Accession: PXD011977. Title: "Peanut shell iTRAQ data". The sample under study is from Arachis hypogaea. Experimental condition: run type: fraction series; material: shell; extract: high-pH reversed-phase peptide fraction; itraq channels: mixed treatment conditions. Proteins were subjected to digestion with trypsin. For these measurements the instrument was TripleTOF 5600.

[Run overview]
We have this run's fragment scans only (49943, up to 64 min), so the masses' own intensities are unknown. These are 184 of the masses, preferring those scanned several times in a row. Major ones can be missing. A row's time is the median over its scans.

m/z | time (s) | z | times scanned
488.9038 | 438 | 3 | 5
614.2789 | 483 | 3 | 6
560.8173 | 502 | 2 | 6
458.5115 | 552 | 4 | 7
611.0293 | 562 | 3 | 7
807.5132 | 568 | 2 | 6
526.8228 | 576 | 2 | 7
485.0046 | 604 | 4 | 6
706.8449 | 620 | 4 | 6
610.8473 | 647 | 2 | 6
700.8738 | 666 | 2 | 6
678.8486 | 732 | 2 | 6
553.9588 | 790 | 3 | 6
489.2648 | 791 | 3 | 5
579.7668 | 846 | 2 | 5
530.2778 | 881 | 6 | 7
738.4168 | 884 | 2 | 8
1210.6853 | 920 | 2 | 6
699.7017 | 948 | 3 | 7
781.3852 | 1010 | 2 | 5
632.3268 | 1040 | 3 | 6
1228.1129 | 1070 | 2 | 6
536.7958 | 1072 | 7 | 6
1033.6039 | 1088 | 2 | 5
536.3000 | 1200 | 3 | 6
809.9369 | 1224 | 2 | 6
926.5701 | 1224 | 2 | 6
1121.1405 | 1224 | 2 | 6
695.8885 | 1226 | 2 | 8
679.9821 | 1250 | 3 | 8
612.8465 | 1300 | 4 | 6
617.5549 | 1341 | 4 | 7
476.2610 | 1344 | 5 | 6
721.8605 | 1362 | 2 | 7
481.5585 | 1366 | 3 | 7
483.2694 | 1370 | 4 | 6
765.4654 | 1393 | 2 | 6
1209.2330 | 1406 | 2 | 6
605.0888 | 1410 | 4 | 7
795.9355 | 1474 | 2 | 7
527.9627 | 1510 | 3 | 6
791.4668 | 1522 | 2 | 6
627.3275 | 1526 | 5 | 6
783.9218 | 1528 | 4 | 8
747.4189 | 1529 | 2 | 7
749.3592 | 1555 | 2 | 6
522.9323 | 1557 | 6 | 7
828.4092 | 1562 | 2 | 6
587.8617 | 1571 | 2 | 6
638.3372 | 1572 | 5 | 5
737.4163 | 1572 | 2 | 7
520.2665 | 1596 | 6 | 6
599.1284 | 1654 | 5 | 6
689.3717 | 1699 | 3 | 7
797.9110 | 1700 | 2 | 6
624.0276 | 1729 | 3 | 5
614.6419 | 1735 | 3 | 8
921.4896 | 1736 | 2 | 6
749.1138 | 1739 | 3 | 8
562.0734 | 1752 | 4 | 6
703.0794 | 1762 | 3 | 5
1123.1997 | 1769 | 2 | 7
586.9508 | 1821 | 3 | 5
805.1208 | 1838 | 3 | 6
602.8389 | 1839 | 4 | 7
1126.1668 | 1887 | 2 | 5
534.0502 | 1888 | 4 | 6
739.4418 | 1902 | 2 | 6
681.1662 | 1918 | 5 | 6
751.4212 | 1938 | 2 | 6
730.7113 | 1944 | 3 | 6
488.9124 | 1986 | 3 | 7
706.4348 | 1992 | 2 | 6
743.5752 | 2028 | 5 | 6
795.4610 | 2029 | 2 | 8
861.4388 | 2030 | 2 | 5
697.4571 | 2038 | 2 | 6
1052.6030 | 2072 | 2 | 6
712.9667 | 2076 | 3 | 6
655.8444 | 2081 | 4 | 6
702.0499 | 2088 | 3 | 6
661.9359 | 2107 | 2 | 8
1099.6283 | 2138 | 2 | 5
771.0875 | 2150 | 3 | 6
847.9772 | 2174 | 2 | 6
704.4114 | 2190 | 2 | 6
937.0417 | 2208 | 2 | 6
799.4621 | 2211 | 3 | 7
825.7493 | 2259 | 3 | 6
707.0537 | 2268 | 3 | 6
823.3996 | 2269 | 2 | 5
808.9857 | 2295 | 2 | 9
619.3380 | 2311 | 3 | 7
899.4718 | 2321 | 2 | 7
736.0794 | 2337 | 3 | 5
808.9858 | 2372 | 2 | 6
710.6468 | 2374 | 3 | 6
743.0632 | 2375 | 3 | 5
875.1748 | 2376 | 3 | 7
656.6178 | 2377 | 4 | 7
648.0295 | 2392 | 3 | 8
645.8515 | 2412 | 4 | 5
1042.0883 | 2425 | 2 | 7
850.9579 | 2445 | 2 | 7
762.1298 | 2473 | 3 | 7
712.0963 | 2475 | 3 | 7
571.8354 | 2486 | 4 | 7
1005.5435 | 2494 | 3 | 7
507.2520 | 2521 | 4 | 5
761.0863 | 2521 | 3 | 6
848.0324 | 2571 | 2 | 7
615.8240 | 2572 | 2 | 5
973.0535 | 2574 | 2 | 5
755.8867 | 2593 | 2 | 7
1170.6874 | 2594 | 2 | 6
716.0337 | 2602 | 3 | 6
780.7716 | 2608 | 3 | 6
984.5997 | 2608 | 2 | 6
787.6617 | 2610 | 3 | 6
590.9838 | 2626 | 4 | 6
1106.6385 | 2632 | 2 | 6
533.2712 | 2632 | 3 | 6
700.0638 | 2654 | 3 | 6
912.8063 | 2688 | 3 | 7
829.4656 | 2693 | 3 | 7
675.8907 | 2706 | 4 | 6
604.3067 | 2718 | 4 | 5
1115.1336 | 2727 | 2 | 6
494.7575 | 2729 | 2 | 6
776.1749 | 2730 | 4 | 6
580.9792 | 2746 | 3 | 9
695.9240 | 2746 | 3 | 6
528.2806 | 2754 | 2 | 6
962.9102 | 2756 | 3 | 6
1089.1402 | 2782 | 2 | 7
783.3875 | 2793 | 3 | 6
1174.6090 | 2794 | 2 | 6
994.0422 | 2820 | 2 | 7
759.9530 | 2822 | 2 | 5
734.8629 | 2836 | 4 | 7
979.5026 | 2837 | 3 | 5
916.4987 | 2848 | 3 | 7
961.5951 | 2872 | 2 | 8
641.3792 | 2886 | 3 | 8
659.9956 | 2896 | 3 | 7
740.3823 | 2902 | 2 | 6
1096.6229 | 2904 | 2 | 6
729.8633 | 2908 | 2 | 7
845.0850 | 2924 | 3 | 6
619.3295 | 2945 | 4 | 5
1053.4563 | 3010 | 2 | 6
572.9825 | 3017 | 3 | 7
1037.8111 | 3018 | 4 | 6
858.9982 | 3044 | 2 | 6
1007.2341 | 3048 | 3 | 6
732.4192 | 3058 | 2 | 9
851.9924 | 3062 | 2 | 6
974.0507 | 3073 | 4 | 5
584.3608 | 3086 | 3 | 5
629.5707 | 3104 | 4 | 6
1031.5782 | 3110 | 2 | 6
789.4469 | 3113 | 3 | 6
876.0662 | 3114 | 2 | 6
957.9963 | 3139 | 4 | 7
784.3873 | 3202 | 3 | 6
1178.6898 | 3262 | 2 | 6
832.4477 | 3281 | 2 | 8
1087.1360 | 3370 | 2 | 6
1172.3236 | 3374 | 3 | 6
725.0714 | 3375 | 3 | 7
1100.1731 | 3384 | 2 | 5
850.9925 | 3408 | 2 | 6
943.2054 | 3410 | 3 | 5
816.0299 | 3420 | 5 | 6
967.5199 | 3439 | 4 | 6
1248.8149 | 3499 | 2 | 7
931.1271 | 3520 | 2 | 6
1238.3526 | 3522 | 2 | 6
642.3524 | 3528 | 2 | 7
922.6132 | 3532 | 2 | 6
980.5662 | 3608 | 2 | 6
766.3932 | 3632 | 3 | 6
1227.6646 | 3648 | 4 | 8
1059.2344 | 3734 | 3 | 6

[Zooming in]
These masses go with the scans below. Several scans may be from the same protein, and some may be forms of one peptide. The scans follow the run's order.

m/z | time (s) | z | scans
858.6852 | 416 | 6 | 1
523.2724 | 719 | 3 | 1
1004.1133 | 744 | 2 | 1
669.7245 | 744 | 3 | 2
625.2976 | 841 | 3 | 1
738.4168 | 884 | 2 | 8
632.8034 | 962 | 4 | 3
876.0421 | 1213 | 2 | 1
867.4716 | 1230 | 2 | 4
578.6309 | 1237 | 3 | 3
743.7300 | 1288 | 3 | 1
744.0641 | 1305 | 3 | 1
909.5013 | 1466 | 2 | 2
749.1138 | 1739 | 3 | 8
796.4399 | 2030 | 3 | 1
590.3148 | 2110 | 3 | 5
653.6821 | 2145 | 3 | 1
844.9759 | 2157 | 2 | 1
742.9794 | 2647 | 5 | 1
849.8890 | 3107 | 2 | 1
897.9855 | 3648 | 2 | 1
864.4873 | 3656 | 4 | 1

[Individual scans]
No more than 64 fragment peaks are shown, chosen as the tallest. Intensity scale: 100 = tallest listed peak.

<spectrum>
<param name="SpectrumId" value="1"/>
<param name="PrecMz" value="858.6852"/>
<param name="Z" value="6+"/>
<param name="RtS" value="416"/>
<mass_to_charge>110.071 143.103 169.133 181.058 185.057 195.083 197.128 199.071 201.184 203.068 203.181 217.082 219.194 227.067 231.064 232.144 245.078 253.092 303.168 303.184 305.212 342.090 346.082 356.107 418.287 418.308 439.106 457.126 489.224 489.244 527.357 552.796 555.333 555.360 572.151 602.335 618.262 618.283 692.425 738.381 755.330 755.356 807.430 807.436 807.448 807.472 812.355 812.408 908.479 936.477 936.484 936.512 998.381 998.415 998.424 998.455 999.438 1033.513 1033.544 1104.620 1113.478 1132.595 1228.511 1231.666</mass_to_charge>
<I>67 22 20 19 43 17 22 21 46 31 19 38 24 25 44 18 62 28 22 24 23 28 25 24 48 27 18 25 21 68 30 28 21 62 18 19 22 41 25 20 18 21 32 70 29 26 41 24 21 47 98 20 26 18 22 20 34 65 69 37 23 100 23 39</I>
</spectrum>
What each peak is:
imm H	110.071
y2	232.144
whole tag	305.212
y5	489.244
a2	527.357
b2	555.360
y6	618.283
b3	692.425
b10^2	738.381
y7	755.356
b4	807.436
y8	812.355
b5	936.484
y10	998.424
b6	1033.544
a7	1104.620
b7	1132.595
b8	1231.666
Possible sequences:
- [iTRAQ8plex]-LHHDEPVVEDEDDDEEDDDDDDEDDDK[iTRAQ8plex]DDDGEGHEGEAGR [probable, 90%]
From: NAC-A/B domain-containing protein (Ahy_A10g046983, A0A445B167)

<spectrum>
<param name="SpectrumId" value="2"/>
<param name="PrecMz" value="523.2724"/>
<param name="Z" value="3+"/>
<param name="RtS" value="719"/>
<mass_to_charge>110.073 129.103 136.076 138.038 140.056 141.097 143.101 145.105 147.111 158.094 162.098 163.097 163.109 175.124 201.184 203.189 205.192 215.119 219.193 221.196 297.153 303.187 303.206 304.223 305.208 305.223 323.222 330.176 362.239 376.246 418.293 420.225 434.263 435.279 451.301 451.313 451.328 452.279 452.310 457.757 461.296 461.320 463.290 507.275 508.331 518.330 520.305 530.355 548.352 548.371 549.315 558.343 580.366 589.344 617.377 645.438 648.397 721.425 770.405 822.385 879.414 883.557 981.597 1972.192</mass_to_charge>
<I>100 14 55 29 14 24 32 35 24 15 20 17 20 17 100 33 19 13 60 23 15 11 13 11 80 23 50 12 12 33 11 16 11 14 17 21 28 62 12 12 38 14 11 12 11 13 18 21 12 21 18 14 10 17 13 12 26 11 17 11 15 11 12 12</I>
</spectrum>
What each peak is: no ion series assigned
Possible sequences: no peptide assigned

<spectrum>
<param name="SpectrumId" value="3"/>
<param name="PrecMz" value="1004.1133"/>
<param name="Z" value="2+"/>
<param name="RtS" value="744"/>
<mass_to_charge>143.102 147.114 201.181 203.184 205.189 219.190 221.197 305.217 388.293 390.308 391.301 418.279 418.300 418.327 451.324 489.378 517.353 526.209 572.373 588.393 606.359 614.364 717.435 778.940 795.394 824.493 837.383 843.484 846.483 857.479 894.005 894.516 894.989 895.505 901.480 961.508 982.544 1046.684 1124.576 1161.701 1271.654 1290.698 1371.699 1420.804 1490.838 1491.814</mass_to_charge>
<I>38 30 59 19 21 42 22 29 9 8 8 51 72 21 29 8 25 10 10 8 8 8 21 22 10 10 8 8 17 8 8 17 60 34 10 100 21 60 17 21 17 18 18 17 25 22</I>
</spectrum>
What each peak is:
a1	390.308
b1	418.300
y1	451.324
a2	489.378
b3	588.393
b4	717.435
b8^2	778.940
b5	846.483
b6	961.508
y3	1046.684
b7	1124.576
y4	1161.701
y7	1490.838
Possible sequences:
- [iTRAQ8plex]-LVAEEDYK[iTRAQ8plex]K[iTRAQ8plex] [confident, 99%]
From: Malic enzyme (Ahy_A05g023259, A0A445D2W2)

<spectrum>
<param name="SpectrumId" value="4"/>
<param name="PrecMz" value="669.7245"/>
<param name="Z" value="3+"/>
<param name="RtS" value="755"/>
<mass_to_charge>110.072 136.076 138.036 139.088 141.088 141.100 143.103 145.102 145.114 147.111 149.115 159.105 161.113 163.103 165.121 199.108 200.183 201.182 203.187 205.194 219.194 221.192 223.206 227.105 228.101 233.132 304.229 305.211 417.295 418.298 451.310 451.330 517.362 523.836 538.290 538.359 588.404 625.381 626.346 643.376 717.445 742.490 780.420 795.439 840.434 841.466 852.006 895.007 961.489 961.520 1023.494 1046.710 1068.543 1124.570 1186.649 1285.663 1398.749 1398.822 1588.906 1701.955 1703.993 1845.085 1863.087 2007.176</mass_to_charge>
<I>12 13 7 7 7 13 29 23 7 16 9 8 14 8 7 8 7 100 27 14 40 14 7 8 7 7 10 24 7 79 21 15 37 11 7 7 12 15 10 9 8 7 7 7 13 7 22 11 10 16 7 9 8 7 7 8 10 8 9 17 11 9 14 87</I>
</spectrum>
Same neutral mass as scan 3, in a different charge state and at about the same time. Shared peaks include scan 3's b1, b3, b4, b6 and b7.
What each peak is:
imm Y	136.076
whole tag	305.211
b1	418.298
y1	451.310
b2	517.362
y3^2	523.836
b3	588.404
b4	717.445
y8^2	795.439
int(EDYK[iTRAQ8plex])	840.434
b6	961.520
b7	1124.570
prec	2007.176
Possible sequences:
- [iTRAQ8plex]-LVAEEDYK[iTRAQ8plex]K[iTRAQ8plex] [confident, 99%]
From: Malic enzyme (Ahy_A05g023259, A0A445D2W2)

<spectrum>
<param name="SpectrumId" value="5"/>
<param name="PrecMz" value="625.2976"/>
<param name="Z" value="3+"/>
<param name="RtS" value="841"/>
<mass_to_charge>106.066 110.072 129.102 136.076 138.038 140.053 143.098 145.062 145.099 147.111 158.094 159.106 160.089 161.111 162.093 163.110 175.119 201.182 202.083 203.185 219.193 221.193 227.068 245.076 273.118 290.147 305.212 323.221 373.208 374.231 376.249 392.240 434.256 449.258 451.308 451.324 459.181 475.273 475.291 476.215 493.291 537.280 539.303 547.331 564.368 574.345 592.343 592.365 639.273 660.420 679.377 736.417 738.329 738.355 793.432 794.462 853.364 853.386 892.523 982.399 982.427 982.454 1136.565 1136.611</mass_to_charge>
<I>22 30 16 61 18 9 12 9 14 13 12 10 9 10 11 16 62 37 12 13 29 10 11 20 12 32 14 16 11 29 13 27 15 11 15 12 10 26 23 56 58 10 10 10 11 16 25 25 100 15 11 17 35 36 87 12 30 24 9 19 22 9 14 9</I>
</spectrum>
What each peak is:
imm Y	136.076
int(SG)	145.062
y1-NH3	158.094
y1	175.119
int(SGG)	202.083
int(ED)	245.076
y2-NH3	273.118
y2	290.147
whole tag	305.212
b1	392.240
y4-NH3	459.181
b2-H2O	475.273
y4	476.215
b2	493.291
a3	564.368
b3-H2O	574.345
b3	592.365
y5	639.273
b5	736.417
y6	738.329
b6	793.432
y7	853.364
y8	982.399
b9	1136.565
Possible sequences:
- [iTRAQ8plex]-STVSGGVEDVYGEDR [confident, 99%]
From: Malic enzyme (Ahy_A05g023259, A0A445D2W2)

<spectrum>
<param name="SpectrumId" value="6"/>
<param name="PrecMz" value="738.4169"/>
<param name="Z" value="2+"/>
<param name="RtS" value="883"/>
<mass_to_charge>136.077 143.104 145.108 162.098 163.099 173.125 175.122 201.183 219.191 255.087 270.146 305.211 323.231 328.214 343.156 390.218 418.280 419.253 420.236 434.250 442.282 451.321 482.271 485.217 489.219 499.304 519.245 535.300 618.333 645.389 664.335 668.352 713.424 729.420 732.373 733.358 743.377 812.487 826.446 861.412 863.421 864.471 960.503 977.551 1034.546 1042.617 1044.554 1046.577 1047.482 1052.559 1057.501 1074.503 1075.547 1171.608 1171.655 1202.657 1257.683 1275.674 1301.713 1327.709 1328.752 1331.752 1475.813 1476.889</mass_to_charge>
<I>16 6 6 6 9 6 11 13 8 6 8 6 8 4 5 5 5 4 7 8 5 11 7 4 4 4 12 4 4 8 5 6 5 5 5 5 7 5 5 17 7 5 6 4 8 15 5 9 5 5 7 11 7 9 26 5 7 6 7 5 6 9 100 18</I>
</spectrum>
What each peak is:
y1	175.122
whole tag	305.211
b1	434.250
y4	442.282
y5-NH3	482.271
y5	499.304
a2	535.300
b3	664.335
y7	713.424
prec-H2O^2	729.420
y8	812.487
b5	864.471
b6	977.551
b9	1202.657
b10	1301.713
Possible sequences:
- [iTRAQ8plex]-EETVTLGPAVR [probable, 90%]
From: 40S ribosomal protein S14 (Ahy_B03g062102, A0A444ZT52)

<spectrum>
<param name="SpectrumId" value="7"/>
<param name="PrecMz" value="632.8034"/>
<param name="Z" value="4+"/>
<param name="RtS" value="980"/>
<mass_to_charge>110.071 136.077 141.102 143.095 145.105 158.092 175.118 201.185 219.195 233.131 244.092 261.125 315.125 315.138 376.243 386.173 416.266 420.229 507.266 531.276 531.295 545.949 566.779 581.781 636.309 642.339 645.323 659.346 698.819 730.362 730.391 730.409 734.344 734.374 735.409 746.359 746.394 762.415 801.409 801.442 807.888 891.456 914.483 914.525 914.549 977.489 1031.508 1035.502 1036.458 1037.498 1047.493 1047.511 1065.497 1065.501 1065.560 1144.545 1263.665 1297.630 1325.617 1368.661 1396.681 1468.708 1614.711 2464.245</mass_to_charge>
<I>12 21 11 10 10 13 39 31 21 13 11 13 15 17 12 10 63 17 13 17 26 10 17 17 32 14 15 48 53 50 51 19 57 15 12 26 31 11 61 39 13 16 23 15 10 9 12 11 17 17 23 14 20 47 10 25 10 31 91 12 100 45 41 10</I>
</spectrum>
What each peak is:
imm Y	136.077
y1-NH3	158.092
y1	175.118
int(M[Oxidation]L-CO)	233.131
int(QD)	244.092
int(M[Oxidation]L)	261.125
b1	376.243
y4	416.266
y10^2	531.276
y5	531.295
b8^2	581.781
y6	659.346
y7	730.391
b11^2	734.344
b4	762.415
y8	801.409
b12^2	807.888
b5	891.456
b7-H2O	1047.493
b7	1065.501
b8-H2O	1144.545
a9	1297.630
b9	1325.617
a10	1368.661
b10	1396.681
b12	1614.711
Possible sequences:
- [iTRAQ8plex]-ADRDESSPYAAM[Oxidation]LAAQDVAAR [confident, 99%]
From: 40S ribosomal protein S14 (Ahy_B03g062102, A0A444ZT52)

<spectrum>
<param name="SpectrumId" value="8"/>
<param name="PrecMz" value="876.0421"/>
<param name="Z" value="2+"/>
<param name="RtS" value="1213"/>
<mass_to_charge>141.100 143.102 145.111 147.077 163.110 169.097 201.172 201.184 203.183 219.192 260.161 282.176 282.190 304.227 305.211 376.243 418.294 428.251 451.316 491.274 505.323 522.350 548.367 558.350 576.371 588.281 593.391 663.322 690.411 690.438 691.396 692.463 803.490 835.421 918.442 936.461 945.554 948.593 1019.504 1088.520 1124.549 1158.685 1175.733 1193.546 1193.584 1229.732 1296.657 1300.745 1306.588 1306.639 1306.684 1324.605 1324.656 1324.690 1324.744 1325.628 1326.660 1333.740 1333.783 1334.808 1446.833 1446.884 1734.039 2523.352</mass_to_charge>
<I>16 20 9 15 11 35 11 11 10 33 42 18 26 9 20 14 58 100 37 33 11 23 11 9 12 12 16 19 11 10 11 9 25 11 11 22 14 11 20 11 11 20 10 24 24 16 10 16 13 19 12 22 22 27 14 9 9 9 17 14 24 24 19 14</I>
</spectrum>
What each peak is:
whole tag	305.211
b1	418.294
y1	451.316
b2	505.323
y2	522.350
a3	548.367
b3-H2O	558.350
b3	576.371
y3	593.391
b4	690.411
y4	692.463
b5	803.490
b7	945.554
y7	948.593
b9	1158.685
b10	1229.732
b11	1300.745
y11	1333.783
Possible sequences:
- [iTRAQ8plex]-ISANIAANVAAK[iTRAQ8plex] [confident, 99%]
From: Malic enzyme (Ahy_A05g023259, A0A445D2W2)

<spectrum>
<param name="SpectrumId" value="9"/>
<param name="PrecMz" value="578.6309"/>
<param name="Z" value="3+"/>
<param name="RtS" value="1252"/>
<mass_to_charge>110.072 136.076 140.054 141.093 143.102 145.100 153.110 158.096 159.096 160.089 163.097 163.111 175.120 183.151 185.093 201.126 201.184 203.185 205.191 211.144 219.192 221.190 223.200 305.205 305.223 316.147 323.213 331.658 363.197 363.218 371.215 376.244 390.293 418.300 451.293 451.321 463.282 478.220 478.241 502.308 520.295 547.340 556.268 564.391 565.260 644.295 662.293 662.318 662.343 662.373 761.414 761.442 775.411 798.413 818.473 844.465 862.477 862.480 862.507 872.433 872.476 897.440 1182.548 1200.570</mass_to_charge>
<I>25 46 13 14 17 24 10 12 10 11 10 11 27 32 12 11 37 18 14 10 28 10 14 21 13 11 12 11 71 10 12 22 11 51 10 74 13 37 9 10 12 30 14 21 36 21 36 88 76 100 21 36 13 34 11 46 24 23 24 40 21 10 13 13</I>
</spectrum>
What each peak is:
y1	175.120
y6^2	331.658
y3	363.197
b1	418.300
y4	478.220
y9-H2O^2	478.241
b2	547.340
y5	565.260
y6-H2O	644.295
y6	662.318
b3	662.373
b4	761.442
b5-H2O	844.465
b5	862.480
y8	872.433
Possible sequences:
- [iTRAQ8plex]-IEDVTPIPSDSTR [confident, 99%]
From: 40S ribosomal protein S14 (Ahy_B03g062102, A0A444ZT52)

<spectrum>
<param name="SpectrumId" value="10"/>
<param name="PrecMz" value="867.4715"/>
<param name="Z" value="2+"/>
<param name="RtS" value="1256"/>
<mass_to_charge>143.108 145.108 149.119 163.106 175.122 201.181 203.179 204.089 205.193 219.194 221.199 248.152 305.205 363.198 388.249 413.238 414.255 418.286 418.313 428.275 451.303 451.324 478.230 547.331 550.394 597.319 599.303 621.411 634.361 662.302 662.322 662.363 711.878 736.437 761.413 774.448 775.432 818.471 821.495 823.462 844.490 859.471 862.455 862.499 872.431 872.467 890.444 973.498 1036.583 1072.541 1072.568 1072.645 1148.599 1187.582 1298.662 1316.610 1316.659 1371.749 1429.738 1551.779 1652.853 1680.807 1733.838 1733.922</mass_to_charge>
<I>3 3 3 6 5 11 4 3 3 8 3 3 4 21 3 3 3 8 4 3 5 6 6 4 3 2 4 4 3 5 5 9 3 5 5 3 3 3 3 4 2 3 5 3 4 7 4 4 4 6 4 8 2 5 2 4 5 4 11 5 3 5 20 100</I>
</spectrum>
The same neutral mass as scan 9, at another charge and at about the same time. The peaks in common include scan 9's b2, b3, b5, y1, y3, y4, y6 and y8.
What each peak is:
y1	175.122
y3	363.198
y4	478.230
b2	547.331
a3	634.361
y6	662.302
b3	662.363
b5	862.499
y8	872.431
y9	973.498
y10	1072.568
y11	1187.582
y12	1316.610
b10	1371.749
prec	1733.922
Possible sequences:
- [iTRAQ8plex]-IEDVTPIPSDSTR [confident, 99%]
From: 40S ribosomal protein S14 (Ahy_B03g062102, A0A444ZT52)

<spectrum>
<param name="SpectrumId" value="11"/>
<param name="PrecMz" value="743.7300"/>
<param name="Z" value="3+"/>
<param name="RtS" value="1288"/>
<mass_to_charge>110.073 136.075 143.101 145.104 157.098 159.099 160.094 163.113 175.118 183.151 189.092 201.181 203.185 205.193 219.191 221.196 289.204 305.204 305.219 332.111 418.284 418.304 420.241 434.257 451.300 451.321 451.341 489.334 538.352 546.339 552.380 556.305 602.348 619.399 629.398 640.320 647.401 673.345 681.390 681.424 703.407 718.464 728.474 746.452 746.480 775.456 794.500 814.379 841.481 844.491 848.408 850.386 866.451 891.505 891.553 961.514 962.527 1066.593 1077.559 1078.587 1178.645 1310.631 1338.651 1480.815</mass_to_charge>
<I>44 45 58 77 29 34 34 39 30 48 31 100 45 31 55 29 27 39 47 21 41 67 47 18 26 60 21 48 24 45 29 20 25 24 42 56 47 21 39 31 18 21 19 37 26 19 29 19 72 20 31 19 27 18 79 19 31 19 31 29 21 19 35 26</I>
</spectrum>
What each peak is:
int(SED)	332.111
b1	418.304
y1	451.321
b2	489.334
b4-H2O	629.398
b4	647.401
y3	681.424
b5-H2O	728.474
b5	746.480
y4	794.500
y5	891.553
b8	1077.559
b9	1178.645
b10	1338.651
Possible sequences:
- [iTRAQ8plex]-IAGTVSEDTC[Carbamidomethyl]PLETK[iTRAQ8plex] [confident, 99%]
From: signal peptidase I (Ahy_B03g066002, A0A445A2U4)

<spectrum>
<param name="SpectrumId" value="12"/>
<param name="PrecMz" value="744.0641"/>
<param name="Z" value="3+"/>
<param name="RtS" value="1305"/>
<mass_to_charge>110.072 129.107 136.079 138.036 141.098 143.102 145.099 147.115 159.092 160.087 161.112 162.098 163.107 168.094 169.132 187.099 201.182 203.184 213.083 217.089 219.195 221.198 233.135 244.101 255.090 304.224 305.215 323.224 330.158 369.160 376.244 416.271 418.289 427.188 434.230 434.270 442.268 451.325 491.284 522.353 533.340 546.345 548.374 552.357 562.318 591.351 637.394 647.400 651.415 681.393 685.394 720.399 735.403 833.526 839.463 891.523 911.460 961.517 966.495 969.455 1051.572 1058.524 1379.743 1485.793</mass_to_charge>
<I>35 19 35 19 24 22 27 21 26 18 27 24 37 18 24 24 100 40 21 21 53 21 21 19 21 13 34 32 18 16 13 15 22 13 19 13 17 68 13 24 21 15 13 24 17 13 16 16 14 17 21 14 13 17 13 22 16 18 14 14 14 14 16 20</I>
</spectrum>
What each peak is:
b1	418.289
y1	451.325
b3	546.345
y2	552.357
b4	647.400
y3	681.393
y5	891.523
y6	1051.572
Possible sequences:
- [iTRAQ8plex]-IAGTVSEDTC[Carbamidomethyl]PLETK[iTRAQ8plex] selected as M+1 [possible, 55%]
- another sequence or form [possible, 45%]
From: signal peptidase I (Ahy_B03g066002, A0A445A2U4), if the peptide is right

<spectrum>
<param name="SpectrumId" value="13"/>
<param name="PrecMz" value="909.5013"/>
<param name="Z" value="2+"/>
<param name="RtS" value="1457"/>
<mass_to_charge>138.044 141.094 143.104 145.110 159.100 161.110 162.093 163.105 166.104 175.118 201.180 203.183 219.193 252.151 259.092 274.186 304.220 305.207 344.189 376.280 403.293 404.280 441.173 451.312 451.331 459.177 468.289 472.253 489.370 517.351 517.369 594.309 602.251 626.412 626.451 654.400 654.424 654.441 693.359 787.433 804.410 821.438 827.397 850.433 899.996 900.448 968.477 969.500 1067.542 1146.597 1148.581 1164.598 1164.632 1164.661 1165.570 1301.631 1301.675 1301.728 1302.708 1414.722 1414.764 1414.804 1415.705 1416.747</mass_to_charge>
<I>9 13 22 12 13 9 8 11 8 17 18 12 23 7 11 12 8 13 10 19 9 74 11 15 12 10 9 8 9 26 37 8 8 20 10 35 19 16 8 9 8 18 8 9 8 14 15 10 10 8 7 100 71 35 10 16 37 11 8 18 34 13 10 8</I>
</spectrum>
What each peak is:
y1	175.118
a1	376.280
b1	404.280
int(PVFQ)	472.253
a2	489.370
b2	517.369
y5	594.309
b3	654.424
y6	693.359
y7-NH3	804.410
y7	821.438
y8	968.477
y9	1067.542
y10	1164.632
y11	1301.675
y12	1414.764
Possible sequences:
- [iTRAQ8plex]-VLHPVFQVYGQAR [confident, 99%]
From: 4-hydroxy-4-methyl-2-oxoglutarate aldolase (Ahy_A10g050953, A0A445BAZ4)

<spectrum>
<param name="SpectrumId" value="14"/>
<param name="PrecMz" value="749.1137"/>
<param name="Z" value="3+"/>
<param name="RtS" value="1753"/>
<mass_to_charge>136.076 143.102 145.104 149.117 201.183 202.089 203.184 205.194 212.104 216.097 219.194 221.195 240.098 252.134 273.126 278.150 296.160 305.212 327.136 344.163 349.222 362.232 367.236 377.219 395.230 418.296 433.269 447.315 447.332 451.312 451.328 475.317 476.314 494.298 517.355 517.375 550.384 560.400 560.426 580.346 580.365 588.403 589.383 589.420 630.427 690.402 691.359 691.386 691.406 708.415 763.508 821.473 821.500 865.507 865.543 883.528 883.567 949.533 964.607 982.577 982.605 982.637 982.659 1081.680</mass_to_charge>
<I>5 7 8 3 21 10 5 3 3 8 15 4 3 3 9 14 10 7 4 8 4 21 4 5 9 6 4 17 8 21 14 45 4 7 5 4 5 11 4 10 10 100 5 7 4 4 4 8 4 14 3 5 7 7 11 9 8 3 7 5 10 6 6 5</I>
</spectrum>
What each peak is:
int(SQ)	216.097
int(PPT-H2O)	278.150
int(PPT)	296.160
whole tag	305.212
b1	362.232
int(PPTV)	395.230
a2	447.315
y1	451.312
b2	475.317
int(PPTVV)	494.298
a3	560.400
y2	580.365
b3	588.403
y3-H2O	690.402
y3-NH3	691.386
y3	708.415
y4	821.500
b6-H2O	865.543
b6	883.567
b7-H2O	964.607
b7	982.637
b8	1081.680
Possible sequences:
- [iTRAQ8plex]-GLLPPTVVSQQLQEK[iTRAQ8plex] [confident, 99%]
From: Malic enzyme (Ahy_A05g023259, A0A445D2W2)

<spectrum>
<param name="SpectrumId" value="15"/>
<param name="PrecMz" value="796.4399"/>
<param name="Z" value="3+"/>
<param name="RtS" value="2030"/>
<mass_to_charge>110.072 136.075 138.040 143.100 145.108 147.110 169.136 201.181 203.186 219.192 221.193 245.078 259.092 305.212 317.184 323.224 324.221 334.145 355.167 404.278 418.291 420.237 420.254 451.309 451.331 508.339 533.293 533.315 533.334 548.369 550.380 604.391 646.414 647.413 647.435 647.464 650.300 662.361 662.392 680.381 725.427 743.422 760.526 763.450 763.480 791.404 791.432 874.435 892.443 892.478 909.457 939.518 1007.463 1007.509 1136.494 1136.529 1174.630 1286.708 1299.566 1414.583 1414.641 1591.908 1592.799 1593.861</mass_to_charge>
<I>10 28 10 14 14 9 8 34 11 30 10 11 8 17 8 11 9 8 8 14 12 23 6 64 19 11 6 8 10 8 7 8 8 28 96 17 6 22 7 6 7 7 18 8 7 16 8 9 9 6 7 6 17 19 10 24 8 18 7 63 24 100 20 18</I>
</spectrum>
What each peak is: no ion series assigned
Possible sequences: unassigned

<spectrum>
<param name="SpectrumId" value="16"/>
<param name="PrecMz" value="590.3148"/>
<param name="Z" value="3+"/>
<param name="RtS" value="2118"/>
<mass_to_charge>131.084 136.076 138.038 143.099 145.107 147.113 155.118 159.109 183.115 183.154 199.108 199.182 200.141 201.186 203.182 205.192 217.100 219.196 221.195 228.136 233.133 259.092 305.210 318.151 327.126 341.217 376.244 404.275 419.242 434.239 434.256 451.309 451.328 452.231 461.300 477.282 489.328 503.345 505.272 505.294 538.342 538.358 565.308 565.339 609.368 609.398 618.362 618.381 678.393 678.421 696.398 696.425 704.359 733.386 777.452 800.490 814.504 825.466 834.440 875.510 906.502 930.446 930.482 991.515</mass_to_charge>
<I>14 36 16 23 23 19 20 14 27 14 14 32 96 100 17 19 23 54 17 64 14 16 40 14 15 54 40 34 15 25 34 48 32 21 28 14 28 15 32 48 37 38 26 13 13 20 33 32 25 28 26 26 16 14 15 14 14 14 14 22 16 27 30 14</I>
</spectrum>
What each peak is:
imm Y	136.076
whole tag	305.210
b1	376.244
y3	452.231
b2	489.328
y4	565.308
b3	618.381
y5	678.393
y6	777.452
y7	906.502
Possible sequences:
- [iTRAQ8plex]-ALEDEEVLLNYR selected as M+1 [likely, 80%]
- another sequence or form [unlikely, 20%]
From: SET domain-containing protein (Ahy_A10g046798, A0A445B0J6), if the peptide is right

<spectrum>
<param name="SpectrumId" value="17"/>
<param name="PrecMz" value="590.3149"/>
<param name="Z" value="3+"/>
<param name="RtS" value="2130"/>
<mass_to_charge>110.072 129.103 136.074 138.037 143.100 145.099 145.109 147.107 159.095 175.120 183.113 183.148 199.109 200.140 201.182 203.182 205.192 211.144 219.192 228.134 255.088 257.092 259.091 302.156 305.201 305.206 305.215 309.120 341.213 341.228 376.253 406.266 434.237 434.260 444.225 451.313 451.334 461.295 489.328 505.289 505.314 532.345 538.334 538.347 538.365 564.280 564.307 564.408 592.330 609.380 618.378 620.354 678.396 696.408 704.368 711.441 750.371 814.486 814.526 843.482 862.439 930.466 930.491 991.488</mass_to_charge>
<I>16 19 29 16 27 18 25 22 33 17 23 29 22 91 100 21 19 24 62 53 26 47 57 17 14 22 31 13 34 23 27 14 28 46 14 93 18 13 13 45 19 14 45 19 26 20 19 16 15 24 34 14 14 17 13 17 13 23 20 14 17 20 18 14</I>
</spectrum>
What each peak is:
imm Y	136.074
y1	175.120
whole tag	305.215
b1	376.253
b2	489.328
b3	618.378
y5	678.396
b5	862.439
b6	991.488
Possible sequences:
- [iTRAQ8plex]-ALEDEEVLLNYR selected as M+1 [possible, 55%]
- another sequence or form [possible, 45%]
From: SET domain-containing protein (Ahy_A10g046798, A0A445B0J6), if the peptide is right

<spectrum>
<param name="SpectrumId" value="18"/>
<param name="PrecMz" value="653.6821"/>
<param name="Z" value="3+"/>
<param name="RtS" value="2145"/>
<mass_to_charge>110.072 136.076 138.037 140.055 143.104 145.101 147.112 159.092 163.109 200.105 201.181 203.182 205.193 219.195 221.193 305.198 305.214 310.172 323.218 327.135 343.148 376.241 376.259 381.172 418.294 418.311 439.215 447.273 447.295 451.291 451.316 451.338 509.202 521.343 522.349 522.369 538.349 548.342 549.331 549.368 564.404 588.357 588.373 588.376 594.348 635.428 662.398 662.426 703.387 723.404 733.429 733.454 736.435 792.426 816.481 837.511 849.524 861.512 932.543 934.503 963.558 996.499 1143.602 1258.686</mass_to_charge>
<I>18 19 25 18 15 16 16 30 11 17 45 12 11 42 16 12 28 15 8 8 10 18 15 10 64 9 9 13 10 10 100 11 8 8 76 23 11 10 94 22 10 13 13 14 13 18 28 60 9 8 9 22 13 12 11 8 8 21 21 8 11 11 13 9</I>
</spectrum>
What each peak is:
imm H	110.072
imm W	159.092
whole tag	305.214
b2	447.295
y1	451.316
y2	588.376
b3	594.348
b4	723.404
y10^2	792.426
y4	816.481
y5	963.558
b6	996.499
Possible sequences:
- [iTRAQ8plex]-AAFESWFIDHK[iTRAQ8plex] [confident, 99%]
From: Purple acid phosphatase (Ahy_A01g001269, A0A445EMV2)

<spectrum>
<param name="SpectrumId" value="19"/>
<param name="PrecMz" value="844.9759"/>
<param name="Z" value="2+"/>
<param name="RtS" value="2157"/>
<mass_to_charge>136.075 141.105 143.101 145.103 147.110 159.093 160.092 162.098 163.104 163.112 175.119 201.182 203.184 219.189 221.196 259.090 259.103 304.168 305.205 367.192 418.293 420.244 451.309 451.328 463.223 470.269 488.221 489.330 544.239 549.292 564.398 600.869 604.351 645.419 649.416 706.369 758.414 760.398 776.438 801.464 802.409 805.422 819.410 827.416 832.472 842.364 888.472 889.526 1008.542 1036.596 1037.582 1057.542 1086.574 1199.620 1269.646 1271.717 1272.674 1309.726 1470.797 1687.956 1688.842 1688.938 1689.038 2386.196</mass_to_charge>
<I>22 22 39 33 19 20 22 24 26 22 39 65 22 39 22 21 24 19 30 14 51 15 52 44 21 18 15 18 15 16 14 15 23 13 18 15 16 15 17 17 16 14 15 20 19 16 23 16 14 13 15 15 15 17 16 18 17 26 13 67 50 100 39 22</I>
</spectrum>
What each peak is:
b1	418.293
y1	451.309
b2	489.330
b3	604.351
b5-H2O	758.414
b5	776.438
b6	889.526
b7	1036.596
Possible sequences:
- [iTRAQ8plex]-LADTALFMAK[iTRAQ8plex] [probable, 90%]
From: Uncharacterized protein (Ahy_B09g095771, A0A444XGR4)

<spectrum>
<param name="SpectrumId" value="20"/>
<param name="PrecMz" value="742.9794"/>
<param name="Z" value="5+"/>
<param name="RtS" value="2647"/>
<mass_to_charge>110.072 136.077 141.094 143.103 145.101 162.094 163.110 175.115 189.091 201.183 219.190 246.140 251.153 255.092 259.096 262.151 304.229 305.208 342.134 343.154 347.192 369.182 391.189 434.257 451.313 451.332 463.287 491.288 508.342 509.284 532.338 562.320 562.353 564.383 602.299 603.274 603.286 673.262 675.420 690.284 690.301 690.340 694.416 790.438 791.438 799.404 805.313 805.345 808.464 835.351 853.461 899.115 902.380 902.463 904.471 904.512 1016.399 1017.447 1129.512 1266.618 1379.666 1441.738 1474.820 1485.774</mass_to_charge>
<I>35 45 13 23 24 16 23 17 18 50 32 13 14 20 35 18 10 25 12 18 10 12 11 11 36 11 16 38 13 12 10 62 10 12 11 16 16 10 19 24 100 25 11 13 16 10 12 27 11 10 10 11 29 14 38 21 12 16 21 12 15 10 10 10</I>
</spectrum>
What each peak is:
imm H	110.072
imm Y	136.077
y2	262.151
y3	391.189
b1	491.288
b2	562.320
y5	603.274
b3	675.420
y6	690.301
y12^2	690.340
b4	790.438
y7	805.345
y8	902.380
b5	904.471
y10	1129.512
y12	1379.666
Possible sequences:
- [iTRAQ8plex]-WALDNLADK[iTRAQ8plex]GDTFYIIHINPN[Deamidated]SPDESR [confident, 99%]
From: UspA domain-containing protein (Ahy_A04g019444, A0A445DFY6)

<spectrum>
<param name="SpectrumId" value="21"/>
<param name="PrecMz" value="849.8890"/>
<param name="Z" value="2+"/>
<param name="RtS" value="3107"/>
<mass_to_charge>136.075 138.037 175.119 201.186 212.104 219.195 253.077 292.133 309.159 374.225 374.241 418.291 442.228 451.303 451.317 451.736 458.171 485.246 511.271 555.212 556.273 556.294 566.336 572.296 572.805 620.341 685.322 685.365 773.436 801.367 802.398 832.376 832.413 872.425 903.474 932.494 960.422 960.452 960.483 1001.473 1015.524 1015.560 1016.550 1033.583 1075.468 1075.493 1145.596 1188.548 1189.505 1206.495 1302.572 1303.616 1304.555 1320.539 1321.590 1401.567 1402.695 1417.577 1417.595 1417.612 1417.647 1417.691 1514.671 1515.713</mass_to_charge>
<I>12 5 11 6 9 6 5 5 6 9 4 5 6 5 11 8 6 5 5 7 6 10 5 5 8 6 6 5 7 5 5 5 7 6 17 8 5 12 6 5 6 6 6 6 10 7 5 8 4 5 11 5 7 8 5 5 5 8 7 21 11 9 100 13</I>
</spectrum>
What each peak is:
imm Y	136.075
y1	175.119
int(PNMD)	458.171
y3	485.246
y4	556.294
y5	685.322
y6	832.413
y7	960.452
y8	1075.493
y9-NH3	1189.505
y10-H2O	1302.572
y11	1417.612
y12	1514.671
Possible sequences:
- [Acetyl]-AAPPNMDQFEAYFR [confident, 99%]
From: Uncharacterized protein (Ahy_A08g037763, A0A445BRQ3)

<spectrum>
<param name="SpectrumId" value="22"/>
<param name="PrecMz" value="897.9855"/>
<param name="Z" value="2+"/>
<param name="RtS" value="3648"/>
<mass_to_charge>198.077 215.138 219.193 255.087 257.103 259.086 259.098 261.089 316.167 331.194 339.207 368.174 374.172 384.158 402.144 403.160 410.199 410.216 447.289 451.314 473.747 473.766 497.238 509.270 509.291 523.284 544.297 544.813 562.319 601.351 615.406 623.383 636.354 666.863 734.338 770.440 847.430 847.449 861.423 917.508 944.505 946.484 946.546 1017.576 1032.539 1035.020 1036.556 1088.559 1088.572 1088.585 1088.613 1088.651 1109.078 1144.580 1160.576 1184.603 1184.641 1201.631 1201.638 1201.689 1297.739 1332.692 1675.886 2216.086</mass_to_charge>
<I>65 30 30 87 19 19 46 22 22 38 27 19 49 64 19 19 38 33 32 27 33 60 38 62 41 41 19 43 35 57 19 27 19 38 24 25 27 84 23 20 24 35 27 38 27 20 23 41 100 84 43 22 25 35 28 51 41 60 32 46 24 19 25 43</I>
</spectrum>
What each peak is:
b2	447.289
b3-H2O	544.297
b3	562.319
b6	847.449
b9	1088.585
b10-NH3	1184.641
b10	1201.689
b11	1332.692
b14	1675.886
Possible sequences:
- [iTRAQ8plex]-AAN[Deamidated]GDIVAAIMELTT [confident, 98%]
From: NAC-A/B domain-containing protein (Ahy_A10g046983, A0A445B167)

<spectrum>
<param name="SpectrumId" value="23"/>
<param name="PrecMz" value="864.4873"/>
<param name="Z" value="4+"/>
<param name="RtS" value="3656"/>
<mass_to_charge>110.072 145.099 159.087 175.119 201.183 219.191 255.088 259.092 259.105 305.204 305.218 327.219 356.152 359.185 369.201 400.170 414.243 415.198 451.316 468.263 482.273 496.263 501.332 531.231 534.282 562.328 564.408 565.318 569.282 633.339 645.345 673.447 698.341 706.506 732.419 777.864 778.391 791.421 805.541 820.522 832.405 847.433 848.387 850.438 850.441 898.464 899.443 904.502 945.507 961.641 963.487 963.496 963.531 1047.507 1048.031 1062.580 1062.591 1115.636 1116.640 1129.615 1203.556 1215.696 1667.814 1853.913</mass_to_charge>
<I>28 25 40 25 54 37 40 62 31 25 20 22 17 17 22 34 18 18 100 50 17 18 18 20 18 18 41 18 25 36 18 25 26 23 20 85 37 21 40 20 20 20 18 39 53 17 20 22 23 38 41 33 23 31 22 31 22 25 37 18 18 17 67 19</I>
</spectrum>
What each peak is:
imm H	110.072
y1	451.316
b6^2	482.273
y2	564.408
b11^2	777.864
y5	805.541
b5	850.438
b6-H2O	945.507
y7	961.641
b6	963.531
b17-H2O^2	1047.507
b7	1062.591
b12	1667.814
Possible sequences:
- [iTRAQ8plex]-YGTSHLVFN[Deamidated]DDIQGTASVVLAGVVAALK[iTRAQ8plex] [likely, 70%]
- [iTRAQ8plex]-YGTSHLVFNDDIQGTASVVLAGVVAALK[iTRAQ8plex] selected as M+1 [unlikely, 15%]
- another sequence or form [unlikely, 15%]
A deamidated peptide is hard to tell from a heavier isotope of the unmodified one.
From: Malic enzyme (Ahy_A05g023259, A0A445D2W2)

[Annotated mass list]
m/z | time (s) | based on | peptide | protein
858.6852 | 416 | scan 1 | [iTRAQ8plex]-LHHDEPVVEDEDDDEEDDDDDDEDDDK[iTRAQ8plex]DDDGEGHEGEAGR | NAC-A/B domain-containing protein (A0A445B167)
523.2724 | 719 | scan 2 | unassigned | -
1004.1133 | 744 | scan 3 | [iTRAQ8plex]-LVAEEDYK[iTRAQ8plex]K[iTRAQ8plex] | Malic enzyme (A0A445D2W2)
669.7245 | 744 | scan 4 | [iTRAQ8plex]-LVAEEDYK[iTRAQ8plex]K[iTRAQ8plex] | Malic enzyme (A0A445D2W2)
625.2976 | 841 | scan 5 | [iTRAQ8plex]-STVSGGVEDVYGEDR | Malic enzyme (A0A445D2W2)
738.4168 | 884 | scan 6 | [iTRAQ8plex]-EETVTLGPAVR | 40S ribosomal protein S14 (A0A444ZT52)
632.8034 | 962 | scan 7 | [iTRAQ8plex]-ADRDESSPYAAM[Oxidation]LAAQDVAAR | 40S ribosomal protein S14 (A0A444ZT52)
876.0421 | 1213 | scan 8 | [iTRAQ8plex]-ISANIAANVAAK[iTRAQ8plex] | Malic enzyme (A0A445D2W2)
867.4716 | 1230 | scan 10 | [iTRAQ8plex]-IEDVTPIPSDSTR | 40S ribosomal protein S14 (A0A444ZT52)
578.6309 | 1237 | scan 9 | [iTRAQ8plex]-IEDVTPIPSDSTR | 40S ribosomal protein S14 (A0A444ZT52)
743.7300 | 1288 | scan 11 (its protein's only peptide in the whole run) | [iTRAQ8plex]-IAGTVSEDTC[Carbamidomethyl]PLETK[iTRAQ8plex] | signal peptidase I (A0A445A2U4) (rests on one peptide)
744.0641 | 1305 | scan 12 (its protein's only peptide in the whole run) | [iTRAQ8plex]-IAGTVSEDTC[Carbamidomethyl]PLETK[iTRAQ8plex] selected as M+1 (uncertain) | signal peptidase I (A0A445A2U4), if the peptide is right (rests on one peptide)
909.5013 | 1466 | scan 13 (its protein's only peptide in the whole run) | [iTRAQ8plex]-VLHPVFQVYGQAR | 4-hydroxy-4-methyl-2-oxoglutarate aldolase (A0A445BAZ4) (rests on one peptide)
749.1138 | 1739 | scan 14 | [iTRAQ8plex]-GLLPPTVVSQQLQEK[iTRAQ8plex] | Malic enzyme (A0A445D2W2)
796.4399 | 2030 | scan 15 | unassigned | -
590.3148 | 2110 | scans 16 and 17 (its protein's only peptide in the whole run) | [iTRAQ8plex]-ALEDEEVLLNYR selected as M+1 (uncertain) | SET domain-containing protein (A0A445B0J6), if the peptide is right (rests on one peptide)
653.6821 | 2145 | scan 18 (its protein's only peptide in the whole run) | [iTRAQ8plex]-AAFESWFIDHK[iTRAQ8plex] | Purple acid phosphatase (A0A445EMV2) (rests on one peptide)
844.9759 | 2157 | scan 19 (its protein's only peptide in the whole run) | [iTRAQ8plex]-LADTALFMAK[iTRAQ8plex] | Uncharacterized protein (A0A444XGR4) (rests on one peptide)
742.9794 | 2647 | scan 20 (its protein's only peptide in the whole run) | [iTRAQ8plex]-WALDNLADK[iTRAQ8plex]GDTFYIIHINPN[Deamidated]SPDESR | UspA domain-containing protein (A0A445DFY6) (rests on one peptide)
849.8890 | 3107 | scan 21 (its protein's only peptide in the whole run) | [Acetyl]-AAPPNMDQFEAYFR | Uncharacterized protein (A0A445BRQ3) (rests on one peptide)
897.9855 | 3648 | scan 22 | [iTRAQ8plex]-AAN[Deamidated]GDIVAAIMELTT | NAC-A/B domain-containing protein (A0A445B167)
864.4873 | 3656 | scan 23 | [iTRAQ8plex]-YGTSHLVFN[Deamidated]DDIQGTASVVLAGVVAALK[iTRAQ8plex] (uncertain) | Malic enzyme (A0A445D2W2)

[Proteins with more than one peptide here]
- Scans 1 and 22: 2 peptides of NAC-A/B domain-containing protein (Ahy_A10g046983, A0A445B167). These scans cover residues 19-58 and 189-203 of its 203 residues.
- Scans 3, 4, 5, 8, 14 and 23: 5 peptides of Malic enzyme (Ahy_A05g023259, A0A445D2W2). These scans cover residues 21-35, 79-93, 311-338, 541-549 and 562-573 of its 606 residues.
- Scans 6, 7, 9 and 10: 3 peptides of 40S ribosomal protein S14 (Ahy_B03g062102, A0A444ZT52). These scans cover residues 44-54, 96-116 and 161-173 of its 183 residues.